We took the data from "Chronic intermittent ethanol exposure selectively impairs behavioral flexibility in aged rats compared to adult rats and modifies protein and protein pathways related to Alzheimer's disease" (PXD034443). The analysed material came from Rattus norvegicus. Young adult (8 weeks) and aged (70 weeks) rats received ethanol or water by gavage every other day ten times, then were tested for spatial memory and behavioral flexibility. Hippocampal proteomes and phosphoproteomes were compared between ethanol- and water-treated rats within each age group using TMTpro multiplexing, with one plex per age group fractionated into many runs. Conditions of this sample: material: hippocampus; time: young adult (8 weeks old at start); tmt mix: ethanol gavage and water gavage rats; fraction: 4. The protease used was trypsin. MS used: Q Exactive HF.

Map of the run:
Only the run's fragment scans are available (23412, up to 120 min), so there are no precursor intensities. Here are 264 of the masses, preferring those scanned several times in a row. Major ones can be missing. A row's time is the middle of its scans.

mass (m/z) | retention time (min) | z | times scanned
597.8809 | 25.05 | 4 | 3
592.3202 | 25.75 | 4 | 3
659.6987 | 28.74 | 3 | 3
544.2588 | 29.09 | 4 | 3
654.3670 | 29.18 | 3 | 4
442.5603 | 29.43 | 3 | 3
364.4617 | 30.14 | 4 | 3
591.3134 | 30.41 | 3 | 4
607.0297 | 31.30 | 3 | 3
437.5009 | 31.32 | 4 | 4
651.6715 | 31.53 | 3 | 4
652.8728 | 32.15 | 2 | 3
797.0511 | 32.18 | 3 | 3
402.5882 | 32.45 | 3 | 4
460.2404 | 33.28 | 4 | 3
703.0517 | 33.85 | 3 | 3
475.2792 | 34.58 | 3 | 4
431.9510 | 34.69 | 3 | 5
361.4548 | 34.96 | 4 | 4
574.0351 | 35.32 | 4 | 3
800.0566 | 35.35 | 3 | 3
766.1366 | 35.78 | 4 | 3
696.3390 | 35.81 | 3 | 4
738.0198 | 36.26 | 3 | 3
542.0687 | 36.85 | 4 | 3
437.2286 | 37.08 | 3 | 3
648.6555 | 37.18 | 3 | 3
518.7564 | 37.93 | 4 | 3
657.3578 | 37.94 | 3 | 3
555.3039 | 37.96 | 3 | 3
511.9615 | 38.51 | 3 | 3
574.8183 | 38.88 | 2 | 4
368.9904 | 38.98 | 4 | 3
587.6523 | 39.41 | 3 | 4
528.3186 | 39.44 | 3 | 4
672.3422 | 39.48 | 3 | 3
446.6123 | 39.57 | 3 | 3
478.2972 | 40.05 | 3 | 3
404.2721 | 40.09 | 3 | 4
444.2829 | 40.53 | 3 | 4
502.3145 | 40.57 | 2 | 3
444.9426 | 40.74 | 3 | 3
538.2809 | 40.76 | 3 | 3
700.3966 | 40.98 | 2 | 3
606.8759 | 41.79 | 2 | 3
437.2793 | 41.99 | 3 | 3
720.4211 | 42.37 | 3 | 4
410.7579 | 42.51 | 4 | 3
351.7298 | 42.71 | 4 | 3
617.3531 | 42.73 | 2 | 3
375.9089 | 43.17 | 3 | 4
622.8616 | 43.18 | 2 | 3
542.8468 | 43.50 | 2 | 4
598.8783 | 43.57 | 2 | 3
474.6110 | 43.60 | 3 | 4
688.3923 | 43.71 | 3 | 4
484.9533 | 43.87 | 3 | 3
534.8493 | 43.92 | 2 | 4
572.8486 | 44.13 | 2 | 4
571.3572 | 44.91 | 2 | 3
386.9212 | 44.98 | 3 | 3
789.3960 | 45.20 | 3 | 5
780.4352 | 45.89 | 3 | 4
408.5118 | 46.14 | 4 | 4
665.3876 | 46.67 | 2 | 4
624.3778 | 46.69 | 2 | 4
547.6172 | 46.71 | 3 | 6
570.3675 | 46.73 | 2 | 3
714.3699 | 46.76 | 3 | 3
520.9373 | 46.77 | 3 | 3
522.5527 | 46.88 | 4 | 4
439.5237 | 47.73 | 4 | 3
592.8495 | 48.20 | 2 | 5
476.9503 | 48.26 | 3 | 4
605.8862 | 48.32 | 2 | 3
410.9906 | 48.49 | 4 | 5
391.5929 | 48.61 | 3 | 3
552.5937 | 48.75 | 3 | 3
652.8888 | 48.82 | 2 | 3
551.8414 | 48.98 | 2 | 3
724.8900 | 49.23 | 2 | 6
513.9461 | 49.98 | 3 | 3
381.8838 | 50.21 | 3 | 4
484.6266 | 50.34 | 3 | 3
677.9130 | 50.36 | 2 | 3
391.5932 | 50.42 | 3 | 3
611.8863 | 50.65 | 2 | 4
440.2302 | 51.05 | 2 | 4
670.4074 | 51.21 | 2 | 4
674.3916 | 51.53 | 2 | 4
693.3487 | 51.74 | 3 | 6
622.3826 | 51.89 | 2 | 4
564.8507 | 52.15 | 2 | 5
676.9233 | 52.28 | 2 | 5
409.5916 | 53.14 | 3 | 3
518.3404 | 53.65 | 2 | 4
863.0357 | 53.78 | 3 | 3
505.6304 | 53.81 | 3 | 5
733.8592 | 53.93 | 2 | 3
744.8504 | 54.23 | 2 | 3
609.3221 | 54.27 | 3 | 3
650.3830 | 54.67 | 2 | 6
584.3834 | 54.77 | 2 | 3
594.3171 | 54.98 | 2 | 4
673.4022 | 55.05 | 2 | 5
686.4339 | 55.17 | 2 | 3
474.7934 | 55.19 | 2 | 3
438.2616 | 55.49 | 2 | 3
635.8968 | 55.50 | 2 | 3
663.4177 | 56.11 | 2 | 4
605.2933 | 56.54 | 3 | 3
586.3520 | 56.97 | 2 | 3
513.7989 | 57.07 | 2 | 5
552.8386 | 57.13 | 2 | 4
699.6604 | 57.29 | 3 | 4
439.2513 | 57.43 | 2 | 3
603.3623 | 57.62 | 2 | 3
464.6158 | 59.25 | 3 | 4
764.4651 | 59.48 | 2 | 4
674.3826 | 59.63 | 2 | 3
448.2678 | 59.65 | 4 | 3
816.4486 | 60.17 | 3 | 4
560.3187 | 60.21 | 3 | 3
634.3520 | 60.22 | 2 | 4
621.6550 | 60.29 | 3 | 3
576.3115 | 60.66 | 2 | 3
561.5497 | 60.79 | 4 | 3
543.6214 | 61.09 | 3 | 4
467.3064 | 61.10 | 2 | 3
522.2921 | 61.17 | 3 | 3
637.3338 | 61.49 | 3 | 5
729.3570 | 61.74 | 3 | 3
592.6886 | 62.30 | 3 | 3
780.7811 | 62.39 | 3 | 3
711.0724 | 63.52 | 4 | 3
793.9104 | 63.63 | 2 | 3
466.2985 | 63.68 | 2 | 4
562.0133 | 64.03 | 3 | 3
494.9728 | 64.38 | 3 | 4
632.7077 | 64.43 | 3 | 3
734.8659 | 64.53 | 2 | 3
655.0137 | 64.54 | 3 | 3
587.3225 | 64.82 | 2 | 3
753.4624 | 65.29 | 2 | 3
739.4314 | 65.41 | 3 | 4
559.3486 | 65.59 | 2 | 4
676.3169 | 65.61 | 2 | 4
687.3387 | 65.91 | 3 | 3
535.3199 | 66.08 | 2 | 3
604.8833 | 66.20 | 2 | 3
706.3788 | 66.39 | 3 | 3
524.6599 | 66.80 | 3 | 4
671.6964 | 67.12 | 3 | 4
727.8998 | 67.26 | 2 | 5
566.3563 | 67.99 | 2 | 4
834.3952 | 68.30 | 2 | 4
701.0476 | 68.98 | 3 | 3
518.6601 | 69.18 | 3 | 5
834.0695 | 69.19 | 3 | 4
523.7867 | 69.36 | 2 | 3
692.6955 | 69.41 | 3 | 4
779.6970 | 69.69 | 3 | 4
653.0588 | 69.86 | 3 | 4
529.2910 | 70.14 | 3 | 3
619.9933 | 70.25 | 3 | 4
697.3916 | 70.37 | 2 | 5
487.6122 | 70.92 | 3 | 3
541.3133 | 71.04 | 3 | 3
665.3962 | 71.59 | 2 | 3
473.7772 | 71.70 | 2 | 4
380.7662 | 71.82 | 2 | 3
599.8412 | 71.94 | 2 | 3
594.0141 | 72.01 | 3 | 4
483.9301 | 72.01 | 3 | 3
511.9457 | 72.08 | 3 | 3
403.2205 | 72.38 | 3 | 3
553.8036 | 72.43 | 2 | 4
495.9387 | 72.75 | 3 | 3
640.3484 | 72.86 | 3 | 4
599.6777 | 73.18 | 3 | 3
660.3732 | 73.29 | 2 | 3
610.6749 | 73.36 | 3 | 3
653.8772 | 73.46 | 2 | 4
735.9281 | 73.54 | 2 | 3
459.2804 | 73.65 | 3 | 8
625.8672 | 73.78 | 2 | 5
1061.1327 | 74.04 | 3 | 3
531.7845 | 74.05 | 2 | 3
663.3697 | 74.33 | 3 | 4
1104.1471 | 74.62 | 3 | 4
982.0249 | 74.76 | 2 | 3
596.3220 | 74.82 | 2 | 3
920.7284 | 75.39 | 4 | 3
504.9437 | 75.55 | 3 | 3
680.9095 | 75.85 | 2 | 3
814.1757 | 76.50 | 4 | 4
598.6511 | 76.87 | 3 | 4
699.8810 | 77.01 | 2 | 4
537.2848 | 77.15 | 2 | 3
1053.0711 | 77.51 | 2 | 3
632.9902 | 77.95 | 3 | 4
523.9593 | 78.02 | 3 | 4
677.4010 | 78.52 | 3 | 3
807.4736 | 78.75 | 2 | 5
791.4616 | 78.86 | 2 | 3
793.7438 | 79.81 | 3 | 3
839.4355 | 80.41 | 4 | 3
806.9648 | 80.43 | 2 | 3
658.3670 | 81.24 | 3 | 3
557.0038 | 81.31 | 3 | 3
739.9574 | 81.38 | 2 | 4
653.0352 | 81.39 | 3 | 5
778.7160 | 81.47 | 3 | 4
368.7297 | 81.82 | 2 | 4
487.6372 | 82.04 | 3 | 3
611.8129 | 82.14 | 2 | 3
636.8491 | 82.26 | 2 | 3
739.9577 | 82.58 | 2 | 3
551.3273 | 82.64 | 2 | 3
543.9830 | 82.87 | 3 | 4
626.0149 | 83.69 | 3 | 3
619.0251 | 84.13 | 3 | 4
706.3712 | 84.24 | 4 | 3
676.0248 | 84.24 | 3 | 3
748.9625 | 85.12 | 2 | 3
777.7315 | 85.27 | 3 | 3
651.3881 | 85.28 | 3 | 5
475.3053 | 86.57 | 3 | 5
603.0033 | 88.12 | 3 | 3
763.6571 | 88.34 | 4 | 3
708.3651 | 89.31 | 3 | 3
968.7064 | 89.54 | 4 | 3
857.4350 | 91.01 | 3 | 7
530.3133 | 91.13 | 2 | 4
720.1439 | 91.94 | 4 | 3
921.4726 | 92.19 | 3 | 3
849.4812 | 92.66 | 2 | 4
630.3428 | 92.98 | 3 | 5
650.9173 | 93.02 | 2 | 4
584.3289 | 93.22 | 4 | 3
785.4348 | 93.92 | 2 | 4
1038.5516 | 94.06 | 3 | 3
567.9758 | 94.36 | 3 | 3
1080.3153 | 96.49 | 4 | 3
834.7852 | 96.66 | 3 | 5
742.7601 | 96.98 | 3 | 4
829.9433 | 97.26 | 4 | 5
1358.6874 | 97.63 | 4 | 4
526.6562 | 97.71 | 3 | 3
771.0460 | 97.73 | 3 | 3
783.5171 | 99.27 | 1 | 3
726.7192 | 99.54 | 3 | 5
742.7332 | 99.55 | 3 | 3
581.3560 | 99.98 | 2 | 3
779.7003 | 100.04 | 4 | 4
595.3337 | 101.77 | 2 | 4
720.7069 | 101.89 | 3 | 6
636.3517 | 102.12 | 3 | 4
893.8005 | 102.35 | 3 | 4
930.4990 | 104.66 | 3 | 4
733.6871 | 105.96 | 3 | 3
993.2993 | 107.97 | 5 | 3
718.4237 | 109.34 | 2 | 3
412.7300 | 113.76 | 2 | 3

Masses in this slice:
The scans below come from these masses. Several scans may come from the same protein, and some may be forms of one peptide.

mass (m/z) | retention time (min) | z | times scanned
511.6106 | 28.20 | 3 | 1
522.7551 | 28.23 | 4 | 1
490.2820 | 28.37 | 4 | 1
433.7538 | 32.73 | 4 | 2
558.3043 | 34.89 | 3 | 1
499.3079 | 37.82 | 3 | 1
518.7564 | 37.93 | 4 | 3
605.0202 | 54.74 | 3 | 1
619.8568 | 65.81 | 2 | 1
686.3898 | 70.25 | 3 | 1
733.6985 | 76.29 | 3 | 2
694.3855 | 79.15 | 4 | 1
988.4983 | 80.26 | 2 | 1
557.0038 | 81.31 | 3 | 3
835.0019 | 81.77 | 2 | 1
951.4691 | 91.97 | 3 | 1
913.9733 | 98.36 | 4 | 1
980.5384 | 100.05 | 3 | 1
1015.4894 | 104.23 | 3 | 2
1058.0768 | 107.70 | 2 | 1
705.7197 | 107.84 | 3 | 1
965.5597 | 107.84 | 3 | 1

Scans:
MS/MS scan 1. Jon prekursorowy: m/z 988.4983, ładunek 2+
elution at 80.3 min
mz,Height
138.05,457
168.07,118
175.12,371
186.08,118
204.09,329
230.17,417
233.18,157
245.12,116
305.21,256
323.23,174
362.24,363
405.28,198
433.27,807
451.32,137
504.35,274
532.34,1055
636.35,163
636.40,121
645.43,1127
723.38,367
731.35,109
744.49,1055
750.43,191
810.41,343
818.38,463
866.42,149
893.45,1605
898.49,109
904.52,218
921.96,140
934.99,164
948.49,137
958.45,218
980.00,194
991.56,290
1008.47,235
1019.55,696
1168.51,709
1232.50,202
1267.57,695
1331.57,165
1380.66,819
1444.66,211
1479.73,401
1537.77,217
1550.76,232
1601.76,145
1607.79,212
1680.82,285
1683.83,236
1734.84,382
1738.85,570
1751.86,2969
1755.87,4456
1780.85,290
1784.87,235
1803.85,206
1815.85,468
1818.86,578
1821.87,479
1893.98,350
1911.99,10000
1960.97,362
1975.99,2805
Putative peptide: (tmtpro)-GAVLVC(cam)DM(ox)SSNFLSR [high]
Source protein: Phosphoserine aminotransferase (Psat1, A0A0G2KAC0)
Ions assigned: 175.12 -> y1, 245.12 -> y2-NH3, 305.21 -> intact tag, 362.24 -> b1, 405.28 -> a2, 433.27 -> b2, 504.35 -> a3, 532.34 -> b3, 636.35 -> y5, 645.43 -> b4, 723.38 -> y6, 744.49 -> b5, 810.41 -> y7, 893.45 -> y8-CH4SO, 904.52 -> b6, 991.56 -> a7, 1008.47 -> y9-CH4SO, 1019.55 -> b7, 1168.51 -> y10-CH4SO, 1232.50 -> y10, 1267.57 -> y11-CH4SO, 1331.57 -> y11, 1380.66 -> y12-CH4SO, 1444.66 -> y12, 1479.73 -> y13-CH4SO, 1537.77 -> b12-CH4SO, 1550.76 -> y14-CH4SO, 1601.76 -> b12, 1784.87 -> b14-NH3, 1975.99 -> precursor

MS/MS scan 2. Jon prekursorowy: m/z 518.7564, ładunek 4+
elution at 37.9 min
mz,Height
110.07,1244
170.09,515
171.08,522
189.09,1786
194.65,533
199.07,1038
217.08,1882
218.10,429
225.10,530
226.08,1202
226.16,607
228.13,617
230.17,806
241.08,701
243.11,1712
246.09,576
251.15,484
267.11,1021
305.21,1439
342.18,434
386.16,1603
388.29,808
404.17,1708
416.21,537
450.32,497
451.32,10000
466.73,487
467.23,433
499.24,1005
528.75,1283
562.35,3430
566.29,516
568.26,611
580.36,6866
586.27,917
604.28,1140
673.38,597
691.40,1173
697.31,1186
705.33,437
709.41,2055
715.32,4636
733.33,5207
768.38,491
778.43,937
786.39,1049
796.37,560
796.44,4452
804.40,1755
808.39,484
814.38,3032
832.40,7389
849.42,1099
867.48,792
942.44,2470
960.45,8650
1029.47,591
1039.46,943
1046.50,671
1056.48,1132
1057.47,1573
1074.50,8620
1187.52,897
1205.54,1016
Putative peptide: EHHLSEVQNMASEEK(tmtpro) [high]
Source protein: Isocitrate dehydrogenase [NAD] subunit beta, mitochondrial (Idh3B, Q68FX0)
Ions assigned: 110.07 -> immonium H, 189.09 -> internal-SE-CO, 199.07 -> internal-SE-H2O, 217.08 -> internal-SE, 218.10 -> internal-NM-CO, 226.16 -> y1^2, 228.13 -> internal-VQ, 243.11 -> internal-QN, 246.09 -> internal-NM, 251.15 -> internal-HL, 267.11 -> b2, 305.21 -> intact tag, 342.18 -> internal-VQN, 386.16 -> b3-H2O, 404.17 -> b3, 451.32 -> y1, 467.23 -> internal-HLSE, 499.24 -> b4-H2O, 528.75 -> b9-H2O^2, 562.35 -> y2-H2O, 580.36 -> y2, 586.27 -> b5-H2O, 604.28 -> b5, 691.40 -> y3-H2O, 705.33 -> a6, 709.41 -> y3, 715.32 -> b6-H2O, 733.33 -> b6, 778.43 -> y4-H2O, 796.44 -> y4, 804.40 -> a7, 814.38 -> b7-H2O, 832.40 -> b7, 867.48 -> y5, 942.44 -> b8-H2O, 960.45 -> b8, 1046.50 -> a9, 1056.48 -> b9-H2O, 1057.47 -> b9-NH3, 1074.50 -> b9, 1187.52 -> b10-H2O, 1205.54 -> b10

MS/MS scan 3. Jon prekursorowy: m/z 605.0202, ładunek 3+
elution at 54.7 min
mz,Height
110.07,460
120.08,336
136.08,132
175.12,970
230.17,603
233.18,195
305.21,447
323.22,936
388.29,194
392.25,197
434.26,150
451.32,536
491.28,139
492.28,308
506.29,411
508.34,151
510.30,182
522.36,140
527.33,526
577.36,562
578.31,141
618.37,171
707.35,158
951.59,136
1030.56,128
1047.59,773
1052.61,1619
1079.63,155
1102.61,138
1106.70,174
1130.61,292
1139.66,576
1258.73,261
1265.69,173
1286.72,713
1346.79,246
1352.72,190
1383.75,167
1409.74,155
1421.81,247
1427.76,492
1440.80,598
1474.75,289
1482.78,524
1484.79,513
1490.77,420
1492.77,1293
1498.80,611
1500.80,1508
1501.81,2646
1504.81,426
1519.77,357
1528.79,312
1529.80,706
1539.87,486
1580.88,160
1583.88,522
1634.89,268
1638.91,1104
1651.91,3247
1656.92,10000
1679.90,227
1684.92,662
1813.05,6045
Putative peptide: (tmtpro)-SGEEK(tmtpro)FPGVVR [fairly high]
Source protein: Ubiquitin carboxyl-terminal hydrolase CYLD (Cyld, Q66H62)
Ions assigned: 120.08 -> immonium F, 175.12 -> y1, 305.21 -> intact tag, 392.25 -> b1, 510.30 -> y5-NH3, 527.33 -> y5, 578.31 -> b3, 618.37 -> y8^2, 707.35 -> b4, 1106.70 -> y7, 1139.66 -> b5, 1258.73 -> a6, 1286.72 -> b6, 1346.79 -> y9-H2O, 1421.81 -> y10, 1440.80 -> b8, 1539.87 -> b9, 1813.05 -> precursor

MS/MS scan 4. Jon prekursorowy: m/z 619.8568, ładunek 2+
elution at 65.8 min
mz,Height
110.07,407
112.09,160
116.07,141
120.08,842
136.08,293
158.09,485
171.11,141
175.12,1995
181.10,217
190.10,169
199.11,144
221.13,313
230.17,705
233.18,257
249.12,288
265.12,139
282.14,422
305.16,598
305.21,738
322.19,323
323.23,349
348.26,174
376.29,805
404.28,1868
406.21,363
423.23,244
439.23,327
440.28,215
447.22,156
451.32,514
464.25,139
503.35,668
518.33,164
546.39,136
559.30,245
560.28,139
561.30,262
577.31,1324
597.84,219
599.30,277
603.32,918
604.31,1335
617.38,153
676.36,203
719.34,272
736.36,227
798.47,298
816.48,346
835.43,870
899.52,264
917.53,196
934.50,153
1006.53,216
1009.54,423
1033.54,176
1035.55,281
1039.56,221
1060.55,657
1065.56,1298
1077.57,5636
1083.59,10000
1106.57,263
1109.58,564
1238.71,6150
Putative peptide: (tmtpro)-VVDPTTFR [high]
Source protein: Reticulon-4 receptor (Rtn4r, Q99M75)
Ions assigned: 112.09 -> immonium R-NH3, 120.08 -> immonium F, 158.09 -> y1-NH3, 175.12 -> y1, 305.16 -> y2-NH3, 305.21 -> intact tag, 322.19 -> y2, 376.29 -> a1, 404.28 -> b1, 406.21 -> y3-NH3, 423.23 -> y3, 447.22 -> internal-PTTF, 503.35 -> b2, 603.32 -> y5-H2O, 604.31 -> y5-NH3, 719.34 -> y6-NH3, 736.36 -> y6, 798.47 -> b5-H2O, 816.48 -> b5, 835.43 -> y7, 899.52 -> b6-H2O, 917.53 -> b6, 1238.71 -> precursor

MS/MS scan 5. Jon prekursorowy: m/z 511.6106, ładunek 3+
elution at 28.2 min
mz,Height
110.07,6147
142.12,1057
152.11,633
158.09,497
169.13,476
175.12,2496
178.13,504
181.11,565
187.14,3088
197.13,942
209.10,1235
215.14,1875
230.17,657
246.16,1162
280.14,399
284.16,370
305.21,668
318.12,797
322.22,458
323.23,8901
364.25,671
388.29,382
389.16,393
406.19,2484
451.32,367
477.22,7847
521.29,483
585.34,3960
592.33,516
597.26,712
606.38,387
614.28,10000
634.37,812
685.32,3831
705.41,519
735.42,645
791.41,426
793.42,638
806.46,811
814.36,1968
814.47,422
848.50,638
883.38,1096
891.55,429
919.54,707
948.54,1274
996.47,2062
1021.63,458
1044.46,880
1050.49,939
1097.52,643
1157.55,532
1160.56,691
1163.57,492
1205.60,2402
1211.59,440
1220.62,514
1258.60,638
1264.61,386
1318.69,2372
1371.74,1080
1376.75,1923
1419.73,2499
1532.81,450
Putative peptide: (tmtpro)-LTLSEAHAAC(cam)R [high]
Source protein: Hyaluronan and proteoglycan link protein 2 (Hapln2, A6J644)
Ions assigned: 110.07 -> immonium H, 158.09 -> y1-NH3, 175.12 -> y1, 181.11 -> internal-AH-CO, 187.14 -> internal-TL-CO, 197.13 -> internal-TL-H2O, 209.10 -> internal-AH, 215.14 -> internal-TL, 280.14 -> internal-AHA, 305.21 -> intact tag, 318.12 -> y2-NH3, 389.16 -> y3-NH3, 406.19 -> y3, 477.22 -> y4, 597.26 -> y5-NH3, 614.28 -> y5, 685.32 -> y6, 814.36 -> y7, 848.50 -> b5, 883.38 -> y8-H2O, 891.55 -> a6, 919.54 -> b6, 996.47 -> y9-H2O, 1097.52 -> y10-H2O, 1532.81 -> precursor

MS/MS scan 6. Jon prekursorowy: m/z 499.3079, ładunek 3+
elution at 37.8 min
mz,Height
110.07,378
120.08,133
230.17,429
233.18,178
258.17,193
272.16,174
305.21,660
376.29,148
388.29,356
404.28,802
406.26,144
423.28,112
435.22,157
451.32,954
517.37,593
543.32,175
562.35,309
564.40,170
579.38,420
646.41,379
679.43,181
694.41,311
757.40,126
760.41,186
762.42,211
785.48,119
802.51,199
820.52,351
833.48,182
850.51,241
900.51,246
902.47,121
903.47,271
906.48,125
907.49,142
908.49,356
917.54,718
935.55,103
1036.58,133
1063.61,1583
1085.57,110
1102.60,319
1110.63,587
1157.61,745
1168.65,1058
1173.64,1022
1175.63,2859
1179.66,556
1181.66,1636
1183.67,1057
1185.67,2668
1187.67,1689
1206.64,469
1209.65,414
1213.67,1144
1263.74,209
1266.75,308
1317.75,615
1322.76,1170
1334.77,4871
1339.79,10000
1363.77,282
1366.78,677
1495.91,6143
Putative peptide: (tmtpro)-VLERDQK(tmtpro) [fairly high]
Source protein: Vesicle-associated membrane protein 3 (Vamp3, P63025) (or a close relative)
Ions assigned: 305.21 -> intact tag, 376.29 -> a1, 404.28 -> b1, 451.32 -> y1, 517.37 -> b2, 562.35 -> y2-NH3, 579.38 -> y2, 646.41 -> b3, 694.41 -> y3, 785.48 -> b4-NH3, 802.51 -> b4, 833.48 -> y4-NH3, 850.51 -> y4, 900.51 -> b5-NH3, 917.54 -> b5, 1495.91 -> precursor

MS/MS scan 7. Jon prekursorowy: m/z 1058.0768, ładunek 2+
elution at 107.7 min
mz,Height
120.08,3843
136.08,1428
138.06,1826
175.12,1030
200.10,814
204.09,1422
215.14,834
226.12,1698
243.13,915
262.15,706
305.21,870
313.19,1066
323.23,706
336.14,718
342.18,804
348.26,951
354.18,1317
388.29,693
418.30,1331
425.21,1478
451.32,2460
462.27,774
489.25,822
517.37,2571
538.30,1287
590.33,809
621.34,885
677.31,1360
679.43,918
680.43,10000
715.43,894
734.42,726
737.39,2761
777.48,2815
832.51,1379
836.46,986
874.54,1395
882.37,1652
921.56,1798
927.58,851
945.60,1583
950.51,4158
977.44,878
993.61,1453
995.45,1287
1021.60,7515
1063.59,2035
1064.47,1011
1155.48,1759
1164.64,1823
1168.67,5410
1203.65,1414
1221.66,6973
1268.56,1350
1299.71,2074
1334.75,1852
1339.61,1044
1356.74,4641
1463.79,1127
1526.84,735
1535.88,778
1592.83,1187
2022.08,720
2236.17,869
Putative peptide: (tmtpro)-GSVFSFLFDMATGK(tmtpro) [low]
Source protein: WD repeat domain 13 (Wdr13, G3V6Q3), if the peptide is right
Ions assigned: 120.08 -> immonium F, 305.21 -> intact tag, 451.32 -> y1, 680.43 -> y4

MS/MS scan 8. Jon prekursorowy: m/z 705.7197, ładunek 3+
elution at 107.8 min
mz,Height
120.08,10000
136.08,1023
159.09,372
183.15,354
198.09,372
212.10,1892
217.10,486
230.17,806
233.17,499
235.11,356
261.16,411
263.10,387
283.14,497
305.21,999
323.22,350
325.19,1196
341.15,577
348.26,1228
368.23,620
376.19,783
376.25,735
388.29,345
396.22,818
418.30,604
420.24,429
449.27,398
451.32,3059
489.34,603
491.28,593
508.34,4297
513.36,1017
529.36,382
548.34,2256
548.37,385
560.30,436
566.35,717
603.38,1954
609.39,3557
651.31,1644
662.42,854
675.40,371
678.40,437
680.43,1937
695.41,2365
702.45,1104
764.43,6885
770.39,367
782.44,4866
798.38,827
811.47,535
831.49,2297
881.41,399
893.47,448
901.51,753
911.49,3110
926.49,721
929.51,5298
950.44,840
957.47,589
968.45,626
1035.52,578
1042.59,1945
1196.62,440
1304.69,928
Putative peptide: (tmtpro)-GSVFSFLFDMATGK(tmtpro) [high]
Source protein: WD repeat domain 13 (Wdr13, G3V6Q3)
Ions assigned: 120.08 -> immonium F, 217.10 -> internal-FS-H2O, 233.17 -> internal-FL-CO, 235.11 -> internal-FS, 261.16 -> internal-FL, 263.10 -> internal-FD, 305.21 -> intact tag, 376.19 -> internal-LFD, 449.27 -> b2, 451.32 -> y1, 508.34 -> y2, 548.34 -> b3, 609.39 -> y3, 662.42 -> y4-H2O, 680.43 -> y4, 695.41 -> b4, 764.43 -> b5-H2O, 782.44 -> b5, 811.47 -> y5, 901.51 -> a6, 911.49 -> b6-H2O, 926.49 -> y6, 929.51 -> b6, 1042.59 -> b7, 1304.69 -> b9

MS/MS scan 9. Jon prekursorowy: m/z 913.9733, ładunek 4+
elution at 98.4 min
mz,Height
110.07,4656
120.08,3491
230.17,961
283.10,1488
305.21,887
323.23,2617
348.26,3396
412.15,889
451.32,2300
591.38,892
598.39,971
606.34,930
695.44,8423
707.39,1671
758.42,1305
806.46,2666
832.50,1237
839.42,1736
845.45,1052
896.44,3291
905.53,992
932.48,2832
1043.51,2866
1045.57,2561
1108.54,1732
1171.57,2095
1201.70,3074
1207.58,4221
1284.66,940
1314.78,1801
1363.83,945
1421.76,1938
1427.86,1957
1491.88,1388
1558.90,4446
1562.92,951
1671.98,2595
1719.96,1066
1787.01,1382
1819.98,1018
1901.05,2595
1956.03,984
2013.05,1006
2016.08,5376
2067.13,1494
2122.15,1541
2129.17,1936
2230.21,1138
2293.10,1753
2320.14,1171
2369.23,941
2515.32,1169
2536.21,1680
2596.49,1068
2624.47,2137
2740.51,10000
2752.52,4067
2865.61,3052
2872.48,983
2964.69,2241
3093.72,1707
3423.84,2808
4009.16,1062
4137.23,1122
Putative peptide: (tmtpro)-GTFNDGFQIEVQGHTDELWGLATHPFK(tmtpro) [high]
Source protein: Echinoderm microtubule-associated protein-like 4 (Eml4, A0A8I6A8G5)
Ions assigned: 110.07 -> immonium H, 120.08 -> immonium F, 305.21 -> intact tag, 451.32 -> y1, 598.39 -> y2, 695.44 -> y3, 832.50 -> y4, 839.42 -> b5, 896.44 -> b6, 1043.51 -> b7, 1171.57 -> b8, 1284.66 -> b9, 1956.03 -> y14, 2013.05 -> y15, 2293.10 -> b18, 2369.23 -> y18, 2536.21 -> b20

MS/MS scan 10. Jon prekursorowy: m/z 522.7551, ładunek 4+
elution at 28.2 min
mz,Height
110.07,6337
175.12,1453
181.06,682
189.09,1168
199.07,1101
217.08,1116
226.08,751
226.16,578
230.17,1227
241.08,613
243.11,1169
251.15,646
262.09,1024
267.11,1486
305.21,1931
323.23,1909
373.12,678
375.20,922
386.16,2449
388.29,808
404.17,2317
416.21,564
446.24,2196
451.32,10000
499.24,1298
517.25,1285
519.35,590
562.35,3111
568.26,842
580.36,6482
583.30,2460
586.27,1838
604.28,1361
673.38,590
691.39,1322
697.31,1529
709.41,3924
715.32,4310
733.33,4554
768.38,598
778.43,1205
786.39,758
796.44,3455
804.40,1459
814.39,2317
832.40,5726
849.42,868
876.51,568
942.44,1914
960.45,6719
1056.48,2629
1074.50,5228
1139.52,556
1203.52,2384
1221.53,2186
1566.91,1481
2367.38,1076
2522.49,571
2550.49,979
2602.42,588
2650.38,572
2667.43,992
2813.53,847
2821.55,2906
Relative to scan 2, this peptide measures about 15.99 Da heavier. The peaks in common include that scan's b7, b8, b9, y1, y1^2, y2, y3 and y4. Shifted by that mass: that scan's b10 to 1221.53.
Putative peptide: EHHLSEVQNM(ox)ASEEK(tmtpro) [high]
Source protein: Isocitrate dehydrogenase [NAD] subunit beta, mitochondrial (Idh3B, Q68FX0)
Ions assigned: 110.07 -> immonium H, 189.09 -> internal-SE-CO, 199.07 -> internal-SE-H2O, 217.08 -> internal-SE, 226.16 -> y1^2, 243.11 -> internal-QN, 251.15 -> internal-HL, 262.09 -> internal-NM(ox), 267.11 -> b2, 305.21 -> intact tag, 386.16 -> b3-H2O, 404.17 -> b3, 451.32 -> y1, 499.24 -> b4-H2O, 517.25 -> b4, 562.35 -> y2-H2O, 580.36 -> y2, 586.27 -> b5-H2O, 604.28 -> b5, 691.39 -> y3-H2O, 709.41 -> y3, 715.32 -> b6-H2O, 733.33 -> b6, 778.43 -> y4-H2O, 796.44 -> y4, 804.40 -> a7, 814.39 -> b7-H2O, 832.40 -> b7, 942.44 -> b8-H2O, 960.45 -> b8, 1056.48 -> b9-H2O, 1074.50 -> b9, 1203.52 -> b10-H2O, 1221.53 -> b10

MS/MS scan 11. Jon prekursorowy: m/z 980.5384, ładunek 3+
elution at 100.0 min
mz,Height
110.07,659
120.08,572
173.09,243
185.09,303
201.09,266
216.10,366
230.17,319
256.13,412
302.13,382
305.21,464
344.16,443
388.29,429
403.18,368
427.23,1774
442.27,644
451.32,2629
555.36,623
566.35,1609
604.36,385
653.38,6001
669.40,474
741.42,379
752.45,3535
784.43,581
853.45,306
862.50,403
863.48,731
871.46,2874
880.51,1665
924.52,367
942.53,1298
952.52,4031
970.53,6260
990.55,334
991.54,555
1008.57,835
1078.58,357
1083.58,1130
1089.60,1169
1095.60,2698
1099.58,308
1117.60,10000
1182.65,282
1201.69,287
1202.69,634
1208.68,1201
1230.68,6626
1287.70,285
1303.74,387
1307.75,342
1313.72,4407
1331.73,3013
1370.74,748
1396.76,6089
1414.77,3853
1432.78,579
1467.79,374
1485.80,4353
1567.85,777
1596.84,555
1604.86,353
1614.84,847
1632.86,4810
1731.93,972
Putative peptide: (tmtpro)-HINDSVFLTTAEVISQQVSDK(tmtpro) [high]
Source protein: NADP-dependent malic enzyme (Me1, P13697)
Ions assigned: 110.07 -> immonium H, 120.08 -> immonium F, 173.09 -> internal-TA, 201.09 -> internal-AE, 216.10 -> internal-SQ, 302.13 -> internal-DSV, 305.21 -> intact tag, 344.16 -> internal-SQQ, 403.18 -> internal-TTAE, 427.23 -> b5-H2O^2, 442.27 -> b1, 451.32 -> y1, 555.36 -> b2, 566.35 -> y2, 653.38 -> y3, 669.40 -> b3, 752.45 -> y4, 784.43 -> b4, 853.45 -> b5-H2O, 862.50 -> y5-H2O, 863.48 -> y5-NH3, 871.46 -> b5, 880.51 -> y5, 942.53 -> a6, 952.52 -> b6-H2O, 970.53 -> b6, 990.55 -> y6-H2O, 991.54 -> y6-NH3, 1008.57 -> y6, 1089.60 -> a7, 1095.60 -> y7, 1099.58 -> b7-H2O, 1117.60 -> b7, 1202.69 -> a8, 1208.68 -> y8, 1230.68 -> b8, 1303.74 -> a9, 1307.75 -> y9, 1313.72 -> b9-H2O, 1331.73 -> b9, 1414.77 -> b10-H2O, 1432.78 -> b10, 1485.80 -> b11-H2O, 1604.86 -> a12, 1614.84 -> b12-H2O, 1632.86 -> b12, 1731.93 -> b13

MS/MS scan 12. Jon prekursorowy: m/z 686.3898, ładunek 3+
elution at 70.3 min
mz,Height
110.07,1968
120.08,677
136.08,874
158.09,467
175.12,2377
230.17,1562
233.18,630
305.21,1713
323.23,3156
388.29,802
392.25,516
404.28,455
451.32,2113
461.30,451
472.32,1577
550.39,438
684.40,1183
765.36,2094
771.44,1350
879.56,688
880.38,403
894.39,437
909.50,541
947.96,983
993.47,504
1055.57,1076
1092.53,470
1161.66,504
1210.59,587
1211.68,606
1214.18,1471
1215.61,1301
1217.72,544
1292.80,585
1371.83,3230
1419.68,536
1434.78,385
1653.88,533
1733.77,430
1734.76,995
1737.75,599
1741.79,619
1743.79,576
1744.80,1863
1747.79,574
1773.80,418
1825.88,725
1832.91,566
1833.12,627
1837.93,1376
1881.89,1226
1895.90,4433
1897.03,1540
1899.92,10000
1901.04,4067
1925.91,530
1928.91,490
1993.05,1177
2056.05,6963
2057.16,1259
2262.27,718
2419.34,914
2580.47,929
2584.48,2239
Putative peptide: (tmtpro)-VK(tmtpro)EVLDSETLC(cam)R [fairly high]
Source protein: Serine/threonine-protein kinase STK11 (Stk11, D4AE59)
Ions assigned: 158.09 -> y1-NH3, 175.12 -> y1, 305.21 -> intact tag, 404.28 -> b1, 765.36 -> y6, 880.38 -> y7, 993.47 -> y8, 1092.53 -> y9, 1292.80 -> b6, 1653.88 -> y11, 2057.16 -> precursor

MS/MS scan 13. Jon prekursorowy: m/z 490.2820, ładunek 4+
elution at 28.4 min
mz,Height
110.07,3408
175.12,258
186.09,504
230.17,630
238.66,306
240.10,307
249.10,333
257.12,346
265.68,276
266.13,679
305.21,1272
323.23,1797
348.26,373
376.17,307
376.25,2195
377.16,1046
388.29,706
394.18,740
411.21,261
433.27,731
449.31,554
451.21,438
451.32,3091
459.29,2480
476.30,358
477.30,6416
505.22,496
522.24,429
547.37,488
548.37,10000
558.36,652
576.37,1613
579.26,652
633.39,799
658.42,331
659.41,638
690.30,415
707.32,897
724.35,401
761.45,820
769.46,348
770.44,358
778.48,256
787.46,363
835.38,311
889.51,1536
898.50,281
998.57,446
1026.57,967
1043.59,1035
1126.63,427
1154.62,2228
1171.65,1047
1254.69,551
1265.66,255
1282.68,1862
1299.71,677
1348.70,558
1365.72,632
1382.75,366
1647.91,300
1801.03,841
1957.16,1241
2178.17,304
Putative peptide: (tmtpro)-ATVGQQHQQQPK(tmtpro) [high]
Source protein: YLP motif-containing protein 1 (Ylpm1, A0A0G2JYQ3)
Ions assigned: 110.07 -> immonium H, 186.09 -> internal-GQ, 257.12 -> internal-QQ, 266.13 -> internal-QH, 305.21 -> intact tag, 348.26 -> a1, 376.25 -> b1, 394.18 -> internal-QQH, 449.31 -> a2, 451.21 -> internal-GQQH, 451.32 -> y1, 459.29 -> b2-H2O, 477.30 -> b2, 522.24 -> internal-QQHQ, 548.37 -> y2, 558.36 -> b3-H2O, 576.37 -> b3, 633.39 -> b4, 658.42 -> y3-H2O, 659.41 -> y3-NH3, 761.45 -> b5, 787.46 -> y4-NH3, 889.51 -> b6, 998.57 -> a7, 1026.57 -> b7, 1126.63 -> a8, 1154.62 -> b8, 1254.69 -> a9, 1265.66 -> b9-NH3, 1282.68 -> b9, 1365.72 -> y9-NH3, 1382.75 -> y9

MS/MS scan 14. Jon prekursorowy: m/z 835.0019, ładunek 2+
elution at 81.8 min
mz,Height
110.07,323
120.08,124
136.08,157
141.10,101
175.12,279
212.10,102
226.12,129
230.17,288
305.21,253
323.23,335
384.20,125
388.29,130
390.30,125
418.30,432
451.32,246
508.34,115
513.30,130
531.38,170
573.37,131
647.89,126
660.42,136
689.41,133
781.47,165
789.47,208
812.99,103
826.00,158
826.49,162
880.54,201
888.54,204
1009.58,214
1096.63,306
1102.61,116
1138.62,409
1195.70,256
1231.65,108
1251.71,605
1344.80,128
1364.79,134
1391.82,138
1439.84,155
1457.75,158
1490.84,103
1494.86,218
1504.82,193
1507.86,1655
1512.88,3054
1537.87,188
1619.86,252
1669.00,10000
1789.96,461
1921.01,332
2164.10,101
Putative peptide: (tmtpro)-LIEEVHAVVTVR [high]
Source protein: AP-2 complex subunit sigma (Ap2s1, P62744)
Ions assigned: 110.07 -> immonium H, 175.12 -> y1, 305.21 -> intact tag, 390.30 -> a1, 418.30 -> b1, 513.30 -> b6^2, 531.38 -> b2, 573.37 -> y5, 647.89 -> b9^2, 660.42 -> b3, 689.41 -> b10-H2O^2, 781.47 -> y7, 789.47 -> b4, 826.00 -> precursor-H2O^2, 826.49 -> precursor-NH3^2, 880.54 -> y8, 888.54 -> b5, 1009.58 -> y9, 1096.63 -> b7, 1138.62 -> y10, 1195.70 -> b8, 1251.71 -> y11, 1669.00 -> precursor

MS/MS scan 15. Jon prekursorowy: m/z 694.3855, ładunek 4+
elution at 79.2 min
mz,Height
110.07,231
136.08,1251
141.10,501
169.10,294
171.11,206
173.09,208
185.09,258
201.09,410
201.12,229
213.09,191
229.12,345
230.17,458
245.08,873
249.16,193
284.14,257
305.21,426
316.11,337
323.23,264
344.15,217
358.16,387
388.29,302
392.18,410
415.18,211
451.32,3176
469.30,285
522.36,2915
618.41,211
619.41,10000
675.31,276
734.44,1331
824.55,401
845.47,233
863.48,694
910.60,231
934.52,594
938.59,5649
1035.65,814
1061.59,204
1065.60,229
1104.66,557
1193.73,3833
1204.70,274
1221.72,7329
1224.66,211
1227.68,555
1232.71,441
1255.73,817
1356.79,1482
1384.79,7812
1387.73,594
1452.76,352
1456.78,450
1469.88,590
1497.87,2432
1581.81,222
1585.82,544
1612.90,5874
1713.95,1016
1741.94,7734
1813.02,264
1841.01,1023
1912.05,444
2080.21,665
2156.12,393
Putative peptide: (tmtpro)-SK(tmtpro)NPWYIDEVAEDPAK(tmtpro) [high]
Source protein: Ubiquitin carboxyl-terminal hydrolase CYLD (Cyld, Q66H62)
Ions assigned: 136.08 -> immonium Y, 141.10 -> internal-PA-CO, 169.10 -> internal-PA, 171.11 -> internal-VA, 173.09 -> internal-AE-CO, 185.09 -> internal-DP-CO, 201.09 -> internal-AE, 201.12 -> internal-ID-CO, 213.09 -> internal-DP, 229.12 -> internal-ID, 245.08 -> internal-DE, 284.14 -> internal-PW, 305.21 -> intact tag, 316.11 -> internal-AED, 344.15 -> internal-DEV, 358.16 -> internal-IDE, 392.18 -> internal-YID, 415.18 -> internal-DEVA, 451.32 -> y1, 522.36 -> y2, 619.41 -> y3, 675.31 -> internal-PWYID, 734.44 -> y4, 824.55 -> b2, 845.47 -> y5-H2O, 863.48 -> y5, 910.60 -> a3, 934.52 -> y6, 938.59 -> b3, 1035.65 -> b4, 1193.73 -> a5, 1204.70 -> b5-NH3, 1221.72 -> b5, 1356.79 -> a6, 1384.79 -> b6, 1469.88 -> a7, 1497.87 -> b7, 1612.90 -> b8, 1713.95 -> a9, 1741.94 -> b9, 1813.02 -> a10, 1841.01 -> b10, 1912.05 -> b11, 2156.12 -> b13

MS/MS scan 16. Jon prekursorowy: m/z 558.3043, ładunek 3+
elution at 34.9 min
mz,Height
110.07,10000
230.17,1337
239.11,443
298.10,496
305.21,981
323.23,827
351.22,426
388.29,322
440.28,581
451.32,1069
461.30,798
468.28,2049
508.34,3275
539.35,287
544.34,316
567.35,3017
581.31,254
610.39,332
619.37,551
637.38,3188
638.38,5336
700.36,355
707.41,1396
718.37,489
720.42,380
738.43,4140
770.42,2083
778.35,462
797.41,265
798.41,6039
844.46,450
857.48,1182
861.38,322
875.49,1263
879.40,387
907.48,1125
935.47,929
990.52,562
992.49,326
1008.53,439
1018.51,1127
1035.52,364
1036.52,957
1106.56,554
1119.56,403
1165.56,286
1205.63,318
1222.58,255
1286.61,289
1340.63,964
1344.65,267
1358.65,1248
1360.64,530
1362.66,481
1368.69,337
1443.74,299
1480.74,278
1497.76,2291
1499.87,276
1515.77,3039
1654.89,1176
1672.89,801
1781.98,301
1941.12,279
Putative peptide: (tmtpro)-YVAC(cam)HTEGK(tmtpro) [high]
Source protein: Sodium/iodide cotransporter (Slc5a5, Q63008)
Ions assigned: 110.07 -> immonium H, 239.11 -> internal-HT, 298.10 -> internal-C(cam)H, 305.21 -> intact tag, 440.28 -> a1, 451.32 -> y1, 468.28 -> b1, 508.34 -> y2, 539.35 -> a2, 567.35 -> b2, 610.39 -> a3, 619.37 -> y3-H2O, 637.38 -> y3, 638.38 -> b3, 720.42 -> y4-H2O, 738.43 -> y4, 770.42 -> a4, 798.41 -> b4, 857.48 -> y5-H2O, 875.49 -> y5, 907.48 -> a5, 935.47 -> b5, 1008.53 -> a6, 1018.51 -> b6-H2O, 1035.52 -> y6, 1036.52 -> b6, 1106.56 -> y7, 1165.56 -> b7, 1205.63 -> y8, 1222.58 -> b8, 1672.89 -> precursor

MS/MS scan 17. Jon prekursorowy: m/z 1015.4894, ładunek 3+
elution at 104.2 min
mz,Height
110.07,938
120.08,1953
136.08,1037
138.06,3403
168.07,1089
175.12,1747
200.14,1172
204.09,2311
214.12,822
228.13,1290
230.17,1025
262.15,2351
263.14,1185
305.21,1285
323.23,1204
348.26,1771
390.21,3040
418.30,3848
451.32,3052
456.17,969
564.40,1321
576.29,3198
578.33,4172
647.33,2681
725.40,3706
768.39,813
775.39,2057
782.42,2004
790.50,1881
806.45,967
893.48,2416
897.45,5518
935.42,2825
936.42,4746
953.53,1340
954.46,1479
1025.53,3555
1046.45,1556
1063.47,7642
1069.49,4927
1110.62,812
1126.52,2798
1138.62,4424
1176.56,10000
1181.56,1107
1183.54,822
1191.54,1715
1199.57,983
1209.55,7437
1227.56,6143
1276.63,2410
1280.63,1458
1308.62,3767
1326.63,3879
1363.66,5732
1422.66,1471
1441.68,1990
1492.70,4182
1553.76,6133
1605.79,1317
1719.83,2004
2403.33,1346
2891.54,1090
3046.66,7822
Putative peptide: (tmtpro)-IC(cam)FGDGDGTVNLESVLQC(cam)QAWQSR [high]
Source protein: Lysosomal phospholipase A and acyltransferase (Pla2g15, Q675A5)
Ions assigned: 120.08 -> immonium F, 175.12 -> y1, 200.14 -> internal-NL-CO, 214.12 -> internal-VN, 228.13 -> internal-NL, 262.15 -> y2, 305.21 -> intact tag, 390.21 -> y3, 418.30 -> b1, 576.29 -> y4, 578.33 -> b2, 647.33 -> y5, 725.40 -> b3, 775.39 -> y6, 782.42 -> b4, 897.45 -> b5, 935.42 -> y7, 954.46 -> b6, 1046.45 -> y8-NH3, 1063.47 -> y8, 1069.49 -> b7, 1126.52 -> b8, 1176.56 -> y9, 1199.57 -> a9, 1209.55 -> b9-H2O, 1227.56 -> b9, 1308.62 -> b10-H2O, 1326.63 -> b10, 1422.66 -> b11-H2O, 1553.76 -> b12

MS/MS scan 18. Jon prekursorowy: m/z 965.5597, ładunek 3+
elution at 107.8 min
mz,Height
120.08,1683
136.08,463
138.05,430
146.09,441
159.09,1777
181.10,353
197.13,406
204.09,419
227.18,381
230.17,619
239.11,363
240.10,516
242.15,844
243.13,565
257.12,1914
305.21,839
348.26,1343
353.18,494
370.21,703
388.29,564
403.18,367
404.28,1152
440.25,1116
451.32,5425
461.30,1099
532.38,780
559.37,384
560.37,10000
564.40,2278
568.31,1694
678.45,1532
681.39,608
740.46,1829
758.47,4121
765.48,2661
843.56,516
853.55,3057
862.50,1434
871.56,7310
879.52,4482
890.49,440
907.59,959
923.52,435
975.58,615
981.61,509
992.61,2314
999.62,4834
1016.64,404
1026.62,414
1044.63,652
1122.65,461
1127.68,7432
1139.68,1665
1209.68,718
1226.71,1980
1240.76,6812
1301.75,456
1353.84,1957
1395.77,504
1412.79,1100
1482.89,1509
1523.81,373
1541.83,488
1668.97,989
Putative peptide: (tmtpro)-VGVPTIQQLLEWSFINSNLK(tmtpro) [high]
Source protein: Ubiquitin carboxyl-terminal hydrolase CYLD (Cyld, Q66H62)
Ions assigned: 120.08 -> immonium F, 159.09 -> immonium W, 197.13 -> internal-VP, 227.18 -> internal-LL, 242.15 -> internal-IQ, 243.13 -> internal-LE, 257.12 -> internal-QQ, 305.21 -> intact tag, 370.21 -> internal-IQQ, 404.28 -> b1, 440.25 -> internal-PTIQ, 451.32 -> y1, 461.30 -> b2, 532.38 -> a3, 560.37 -> b3, 564.40 -> y2, 568.31 -> internal-PTIQQ, 678.45 -> y3, 681.39 -> internal-PTIQQL, 740.46 -> b5-H2O, 758.47 -> b5, 765.48 -> y4, 843.56 -> a6, 853.55 -> b6-H2O, 862.50 -> y5-NH3, 871.56 -> b6, 879.52 -> y5, 975.58 -> y6-NH3, 981.61 -> b7-H2O, 992.61 -> y6, 999.62 -> b7, 1122.65 -> y7-NH3, 1127.68 -> b8, 1139.68 -> y7, 1209.68 -> y8-NH3, 1226.71 -> y8, 1240.76 -> b9, 1353.84 -> b10, 1395.77 -> y9-NH3, 1412.79 -> y9, 1482.89 -> b11, 1523.81 -> y10-H2O, 1541.83 -> y10, 1668.97 -> b12

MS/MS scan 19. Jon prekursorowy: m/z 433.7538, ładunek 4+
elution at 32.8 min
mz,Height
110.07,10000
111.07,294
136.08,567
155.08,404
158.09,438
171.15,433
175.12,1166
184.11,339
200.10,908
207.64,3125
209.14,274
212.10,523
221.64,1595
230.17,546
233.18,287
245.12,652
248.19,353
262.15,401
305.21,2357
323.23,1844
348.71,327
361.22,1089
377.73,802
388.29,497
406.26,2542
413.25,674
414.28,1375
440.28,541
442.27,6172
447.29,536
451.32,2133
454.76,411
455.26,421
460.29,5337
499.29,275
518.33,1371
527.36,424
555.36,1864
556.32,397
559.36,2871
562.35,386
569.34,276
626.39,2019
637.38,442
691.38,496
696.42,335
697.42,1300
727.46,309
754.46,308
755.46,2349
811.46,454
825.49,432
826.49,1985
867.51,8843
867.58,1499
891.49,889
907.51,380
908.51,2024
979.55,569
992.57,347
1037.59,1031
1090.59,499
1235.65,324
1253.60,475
Putative peptide: (tmtpro)-HLAQAPNHVVVSR [high]
Source protein: Serotransferrin (Tf, P12346)
Ions assigned: 110.07 -> immonium H, 158.09 -> y1-NH3, 175.12 -> y1, 184.11 -> internal-PN-CO, 200.10 -> internal-AQ, 212.10 -> internal-PN, 221.64 -> b1^2, 245.12 -> y2-NH3, 262.15 -> y2, 305.21 -> intact tag, 348.71 -> y6^2, 361.22 -> y3, 377.73 -> b4^2, 413.25 -> b5^2, 414.28 -> a1, 442.27 -> b1, 460.29 -> y4, 527.36 -> a2, 555.36 -> b2, 559.36 -> y5, 626.39 -> b3, 696.42 -> y6, 754.46 -> b4, 825.49 -> b5, 907.51 -> y8

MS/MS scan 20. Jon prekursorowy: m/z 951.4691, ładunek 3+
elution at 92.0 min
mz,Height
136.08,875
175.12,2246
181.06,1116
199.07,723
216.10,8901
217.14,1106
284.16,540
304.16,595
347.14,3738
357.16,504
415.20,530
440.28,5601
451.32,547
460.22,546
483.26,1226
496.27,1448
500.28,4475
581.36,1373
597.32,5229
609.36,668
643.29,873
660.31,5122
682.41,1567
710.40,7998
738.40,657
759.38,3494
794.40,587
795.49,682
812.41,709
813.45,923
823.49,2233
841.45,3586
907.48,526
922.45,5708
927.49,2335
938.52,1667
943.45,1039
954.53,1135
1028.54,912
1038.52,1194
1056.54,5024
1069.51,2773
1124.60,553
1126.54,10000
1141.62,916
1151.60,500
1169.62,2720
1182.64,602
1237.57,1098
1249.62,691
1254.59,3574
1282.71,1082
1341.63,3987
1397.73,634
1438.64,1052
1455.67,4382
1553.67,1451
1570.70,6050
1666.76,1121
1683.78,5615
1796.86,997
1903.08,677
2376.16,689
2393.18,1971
Putative peptide: (tmtpro)-SQMIYEIIDNSQGFYVC(cam)PVER [high]
Source protein: Phosphoserine aminotransferase (Psat1, A0A0G2KAC0)
Ions assigned: 136.08 -> immonium Y, 175.12 -> y1, 216.10 -> internal-SQ, 304.16 -> y2, 357.16 -> internal-VC(cam)P, 483.26 -> y4-NH3, 500.28 -> y4, 643.29 -> y5-NH3, 660.31 -> y5, 759.38 -> y6, 922.45 -> y7, 927.49 -> b5, 1028.54 -> a6, 1038.52 -> b6-H2O, 1056.54 -> b6, 1069.51 -> y8, 1126.54 -> y9, 1141.62 -> a7, 1151.60 -> b7-H2O, 1169.62 -> b7, 1237.57 -> y10-NH3, 1254.59 -> y10, 1282.71 -> b8, 1341.63 -> y11, 1397.73 -> b9, 1438.64 -> y12-NH3, 1455.67 -> y12, 1553.67 -> y13-NH3, 1570.70 -> y13, 1666.76 -> y14-NH3, 1683.78 -> y14, 1796.86 -> y15

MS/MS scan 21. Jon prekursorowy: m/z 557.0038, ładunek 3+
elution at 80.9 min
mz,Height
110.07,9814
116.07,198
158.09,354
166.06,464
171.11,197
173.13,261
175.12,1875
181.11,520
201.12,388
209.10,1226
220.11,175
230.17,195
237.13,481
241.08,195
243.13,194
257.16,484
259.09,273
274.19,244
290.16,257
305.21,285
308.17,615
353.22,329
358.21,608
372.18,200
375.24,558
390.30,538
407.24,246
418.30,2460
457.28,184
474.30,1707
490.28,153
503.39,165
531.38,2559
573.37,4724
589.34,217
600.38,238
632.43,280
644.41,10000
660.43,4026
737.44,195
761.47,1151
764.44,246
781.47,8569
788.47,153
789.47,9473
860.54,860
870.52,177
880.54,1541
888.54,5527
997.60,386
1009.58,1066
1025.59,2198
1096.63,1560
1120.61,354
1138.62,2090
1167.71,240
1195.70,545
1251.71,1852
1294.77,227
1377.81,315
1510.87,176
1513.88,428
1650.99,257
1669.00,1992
Same neutral mass as scan 14, in a different charge state. The peaks in common include scan 14's b8, y1, y5, y7, y8, y9, y10 and y11.
Putative peptide: (tmtpro)-LIEEVHAVVTVR [high]
Source protein: AP-2 complex subunit sigma (Ap2s1, P62744)
Ions assigned: 110.07 -> immonium H, 158.09 -> y1-NH3, 171.11 -> internal-AV, 173.13 -> internal-VT-CO, 175.12 -> y1, 181.11 -> internal-HA-CO, 201.12 -> internal-VT, 209.10 -> internal-HA, 237.13 -> internal-VH, 241.08 -> internal-EE-H2O, 243.13 -> internal-IE, 257.16 -> y2-NH3, 259.09 -> internal-EE, 274.19 -> y2, 305.21 -> intact tag, 308.17 -> internal-VHA, 358.21 -> y3-NH3, 372.18 -> internal-IEE, 375.24 -> y3, 390.30 -> a1, 407.24 -> internal-VHAV, 418.30 -> b1, 457.28 -> y4-NH3, 474.30 -> y4, 503.39 -> a2, 531.38 -> b2, 573.37 -> y5, 589.34 -> b8-H2O^2, 632.43 -> a3, 644.41 -> y6, 660.43 -> b3, 761.47 -> a4, 764.44 -> y7-NH3, 781.47 -> y7, 789.47 -> b4, 860.54 -> a5, 870.52 -> b5-H2O, 880.54 -> y8, 888.54 -> b5, 997.60 -> a6, 1009.58 -> y9, 1025.59 -> b6, 1096.63 -> b7, 1120.61 -> y10-H2O, 1138.62 -> y10, 1167.71 -> a8, 1195.70 -> b8, 1251.71 -> y11, 1294.77 -> b9, 1377.81 -> b10-H2O, 1669.00 -> precursor

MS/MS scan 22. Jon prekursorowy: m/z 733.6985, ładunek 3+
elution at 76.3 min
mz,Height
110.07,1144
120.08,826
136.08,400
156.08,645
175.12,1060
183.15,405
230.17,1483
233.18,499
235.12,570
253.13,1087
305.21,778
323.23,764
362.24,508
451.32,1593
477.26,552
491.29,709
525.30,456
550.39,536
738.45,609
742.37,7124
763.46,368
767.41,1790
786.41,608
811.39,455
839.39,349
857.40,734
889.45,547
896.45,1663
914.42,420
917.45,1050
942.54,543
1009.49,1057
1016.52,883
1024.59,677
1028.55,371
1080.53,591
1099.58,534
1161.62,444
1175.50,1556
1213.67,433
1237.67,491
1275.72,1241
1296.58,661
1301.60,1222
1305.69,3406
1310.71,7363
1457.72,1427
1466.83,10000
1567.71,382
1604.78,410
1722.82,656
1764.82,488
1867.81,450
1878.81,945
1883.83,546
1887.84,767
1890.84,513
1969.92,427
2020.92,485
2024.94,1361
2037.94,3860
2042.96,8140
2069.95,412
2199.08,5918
Putative peptide: (tmtpro)-GDK(tmtpro)DC(cam)TGN(deam)FC(cam)LFR [high]
Source protein: Serotransferrin (Tf, P12346)
Ions assigned: 120.08 -> immonium F, 175.12 -> y1, 305.21 -> intact tag, 362.24 -> b1, 477.26 -> b2, 742.37 -> y5, 857.40 -> y6, 914.42 -> y7, 1024.59 -> b4, 1175.50 -> y9, 1457.72 -> b8, 1604.78 -> b9, 1722.82 -> y11, 1764.82 -> b10, 2199.08 -> precursor

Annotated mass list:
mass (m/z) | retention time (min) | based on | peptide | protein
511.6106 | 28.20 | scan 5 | (tmtpro)-LTLSEAHAAC(cam)R | Hapln2
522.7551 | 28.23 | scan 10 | EHHLSEVQNM(ox)ASEEK(tmtpro) | Idh3B
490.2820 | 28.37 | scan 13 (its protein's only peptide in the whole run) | (tmtpro)-ATVGQQHQQQPK(tmtpro) | Ylpm1 (rests on one peptide)
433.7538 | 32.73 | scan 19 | (tmtpro)-HLAQAPNHVVVSR | Tf
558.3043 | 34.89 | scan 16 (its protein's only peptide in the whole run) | (tmtpro)-YVAC(cam)HTEGK(tmtpro) | Slc5a5 (rests on one peptide)
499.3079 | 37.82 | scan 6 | (tmtpro)-VLERDQK(tmtpro) | Vamp3 (or a close relative)
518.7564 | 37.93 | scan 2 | EHHLSEVQNMASEEK(tmtpro) | Idh3B
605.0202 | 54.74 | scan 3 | (tmtpro)-SGEEK(tmtpro)FPGVVR | Cyld
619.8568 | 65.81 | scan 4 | (tmtpro)-VVDPTTFR | Rtn4r
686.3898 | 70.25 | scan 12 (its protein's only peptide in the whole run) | (tmtpro)-VK(tmtpro)EVLDSETLC(cam)R | Stk11 (rests on one peptide)
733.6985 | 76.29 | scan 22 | (tmtpro)-GDK(tmtpro)DC(cam)TGN(deam)FC(cam)LFR | Tf
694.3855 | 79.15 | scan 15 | (tmtpro)-SK(tmtpro)NPWYIDEVAEDPAK(tmtpro) | Cyld
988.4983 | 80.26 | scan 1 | (tmtpro)-GAVLVC(cam)DM(ox)SSNFLSR | Psat1
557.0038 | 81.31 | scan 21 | (tmtpro)-LIEEVHAVVTVR | Ap2s1
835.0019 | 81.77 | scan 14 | (tmtpro)-LIEEVHAVVTVR | Ap2s1
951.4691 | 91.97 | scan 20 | (tmtpro)-SQMIYEIIDNSQGFYVC(cam)PVER | Psat1
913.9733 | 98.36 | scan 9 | (tmtpro)-GTFNDGFQIEVQGHTDELWGLATHPFK(tmtpro) | Eml4
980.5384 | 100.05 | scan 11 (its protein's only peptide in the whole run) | (tmtpro)-HINDSVFLTTAEVISQQVSDK(tmtpro) | Me1 (rests on one peptide)
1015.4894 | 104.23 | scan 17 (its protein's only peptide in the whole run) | (tmtpro)-IC(cam)FGDGDGTVNLESVLQC(cam)QAWQSR | Pla2g15 (rests on one peptide)
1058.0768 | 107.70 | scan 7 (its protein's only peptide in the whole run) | (tmtpro)-GSVFSFLFDMATGK(tmtpro) (uncertain) | Wdr13, if the peptide is right (rests on one peptide)
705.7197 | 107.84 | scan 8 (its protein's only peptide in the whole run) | (tmtpro)-GSVFSFLFDMATGK(tmtpro) | Wdr13 (rests on one peptide)
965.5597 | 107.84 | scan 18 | (tmtpro)-VGVPTIQQLLEWSFINSNLK(tmtpro) | Cyld

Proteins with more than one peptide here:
- Scans 1 and 20: 2 peptides of Phosphoserine aminotransferase (Psat1, A0A0G2KAC0). These scans cover residues 170-184 and 275-295 of its 370 residues.
- Scans 3, 15 and 18: 3 peptides of Ubiquitin carboxyl-terminal hydrolase CYLD (Cyld, Q66H62). These scans cover residues 137-147, 368-383 and 722-741 of its 953 residues.
- Scans 19 and 22: 2 peptides of Serotransferrin (Tf, P12346). These scans cover residues 597-609 and 630-642 of its 698 residues.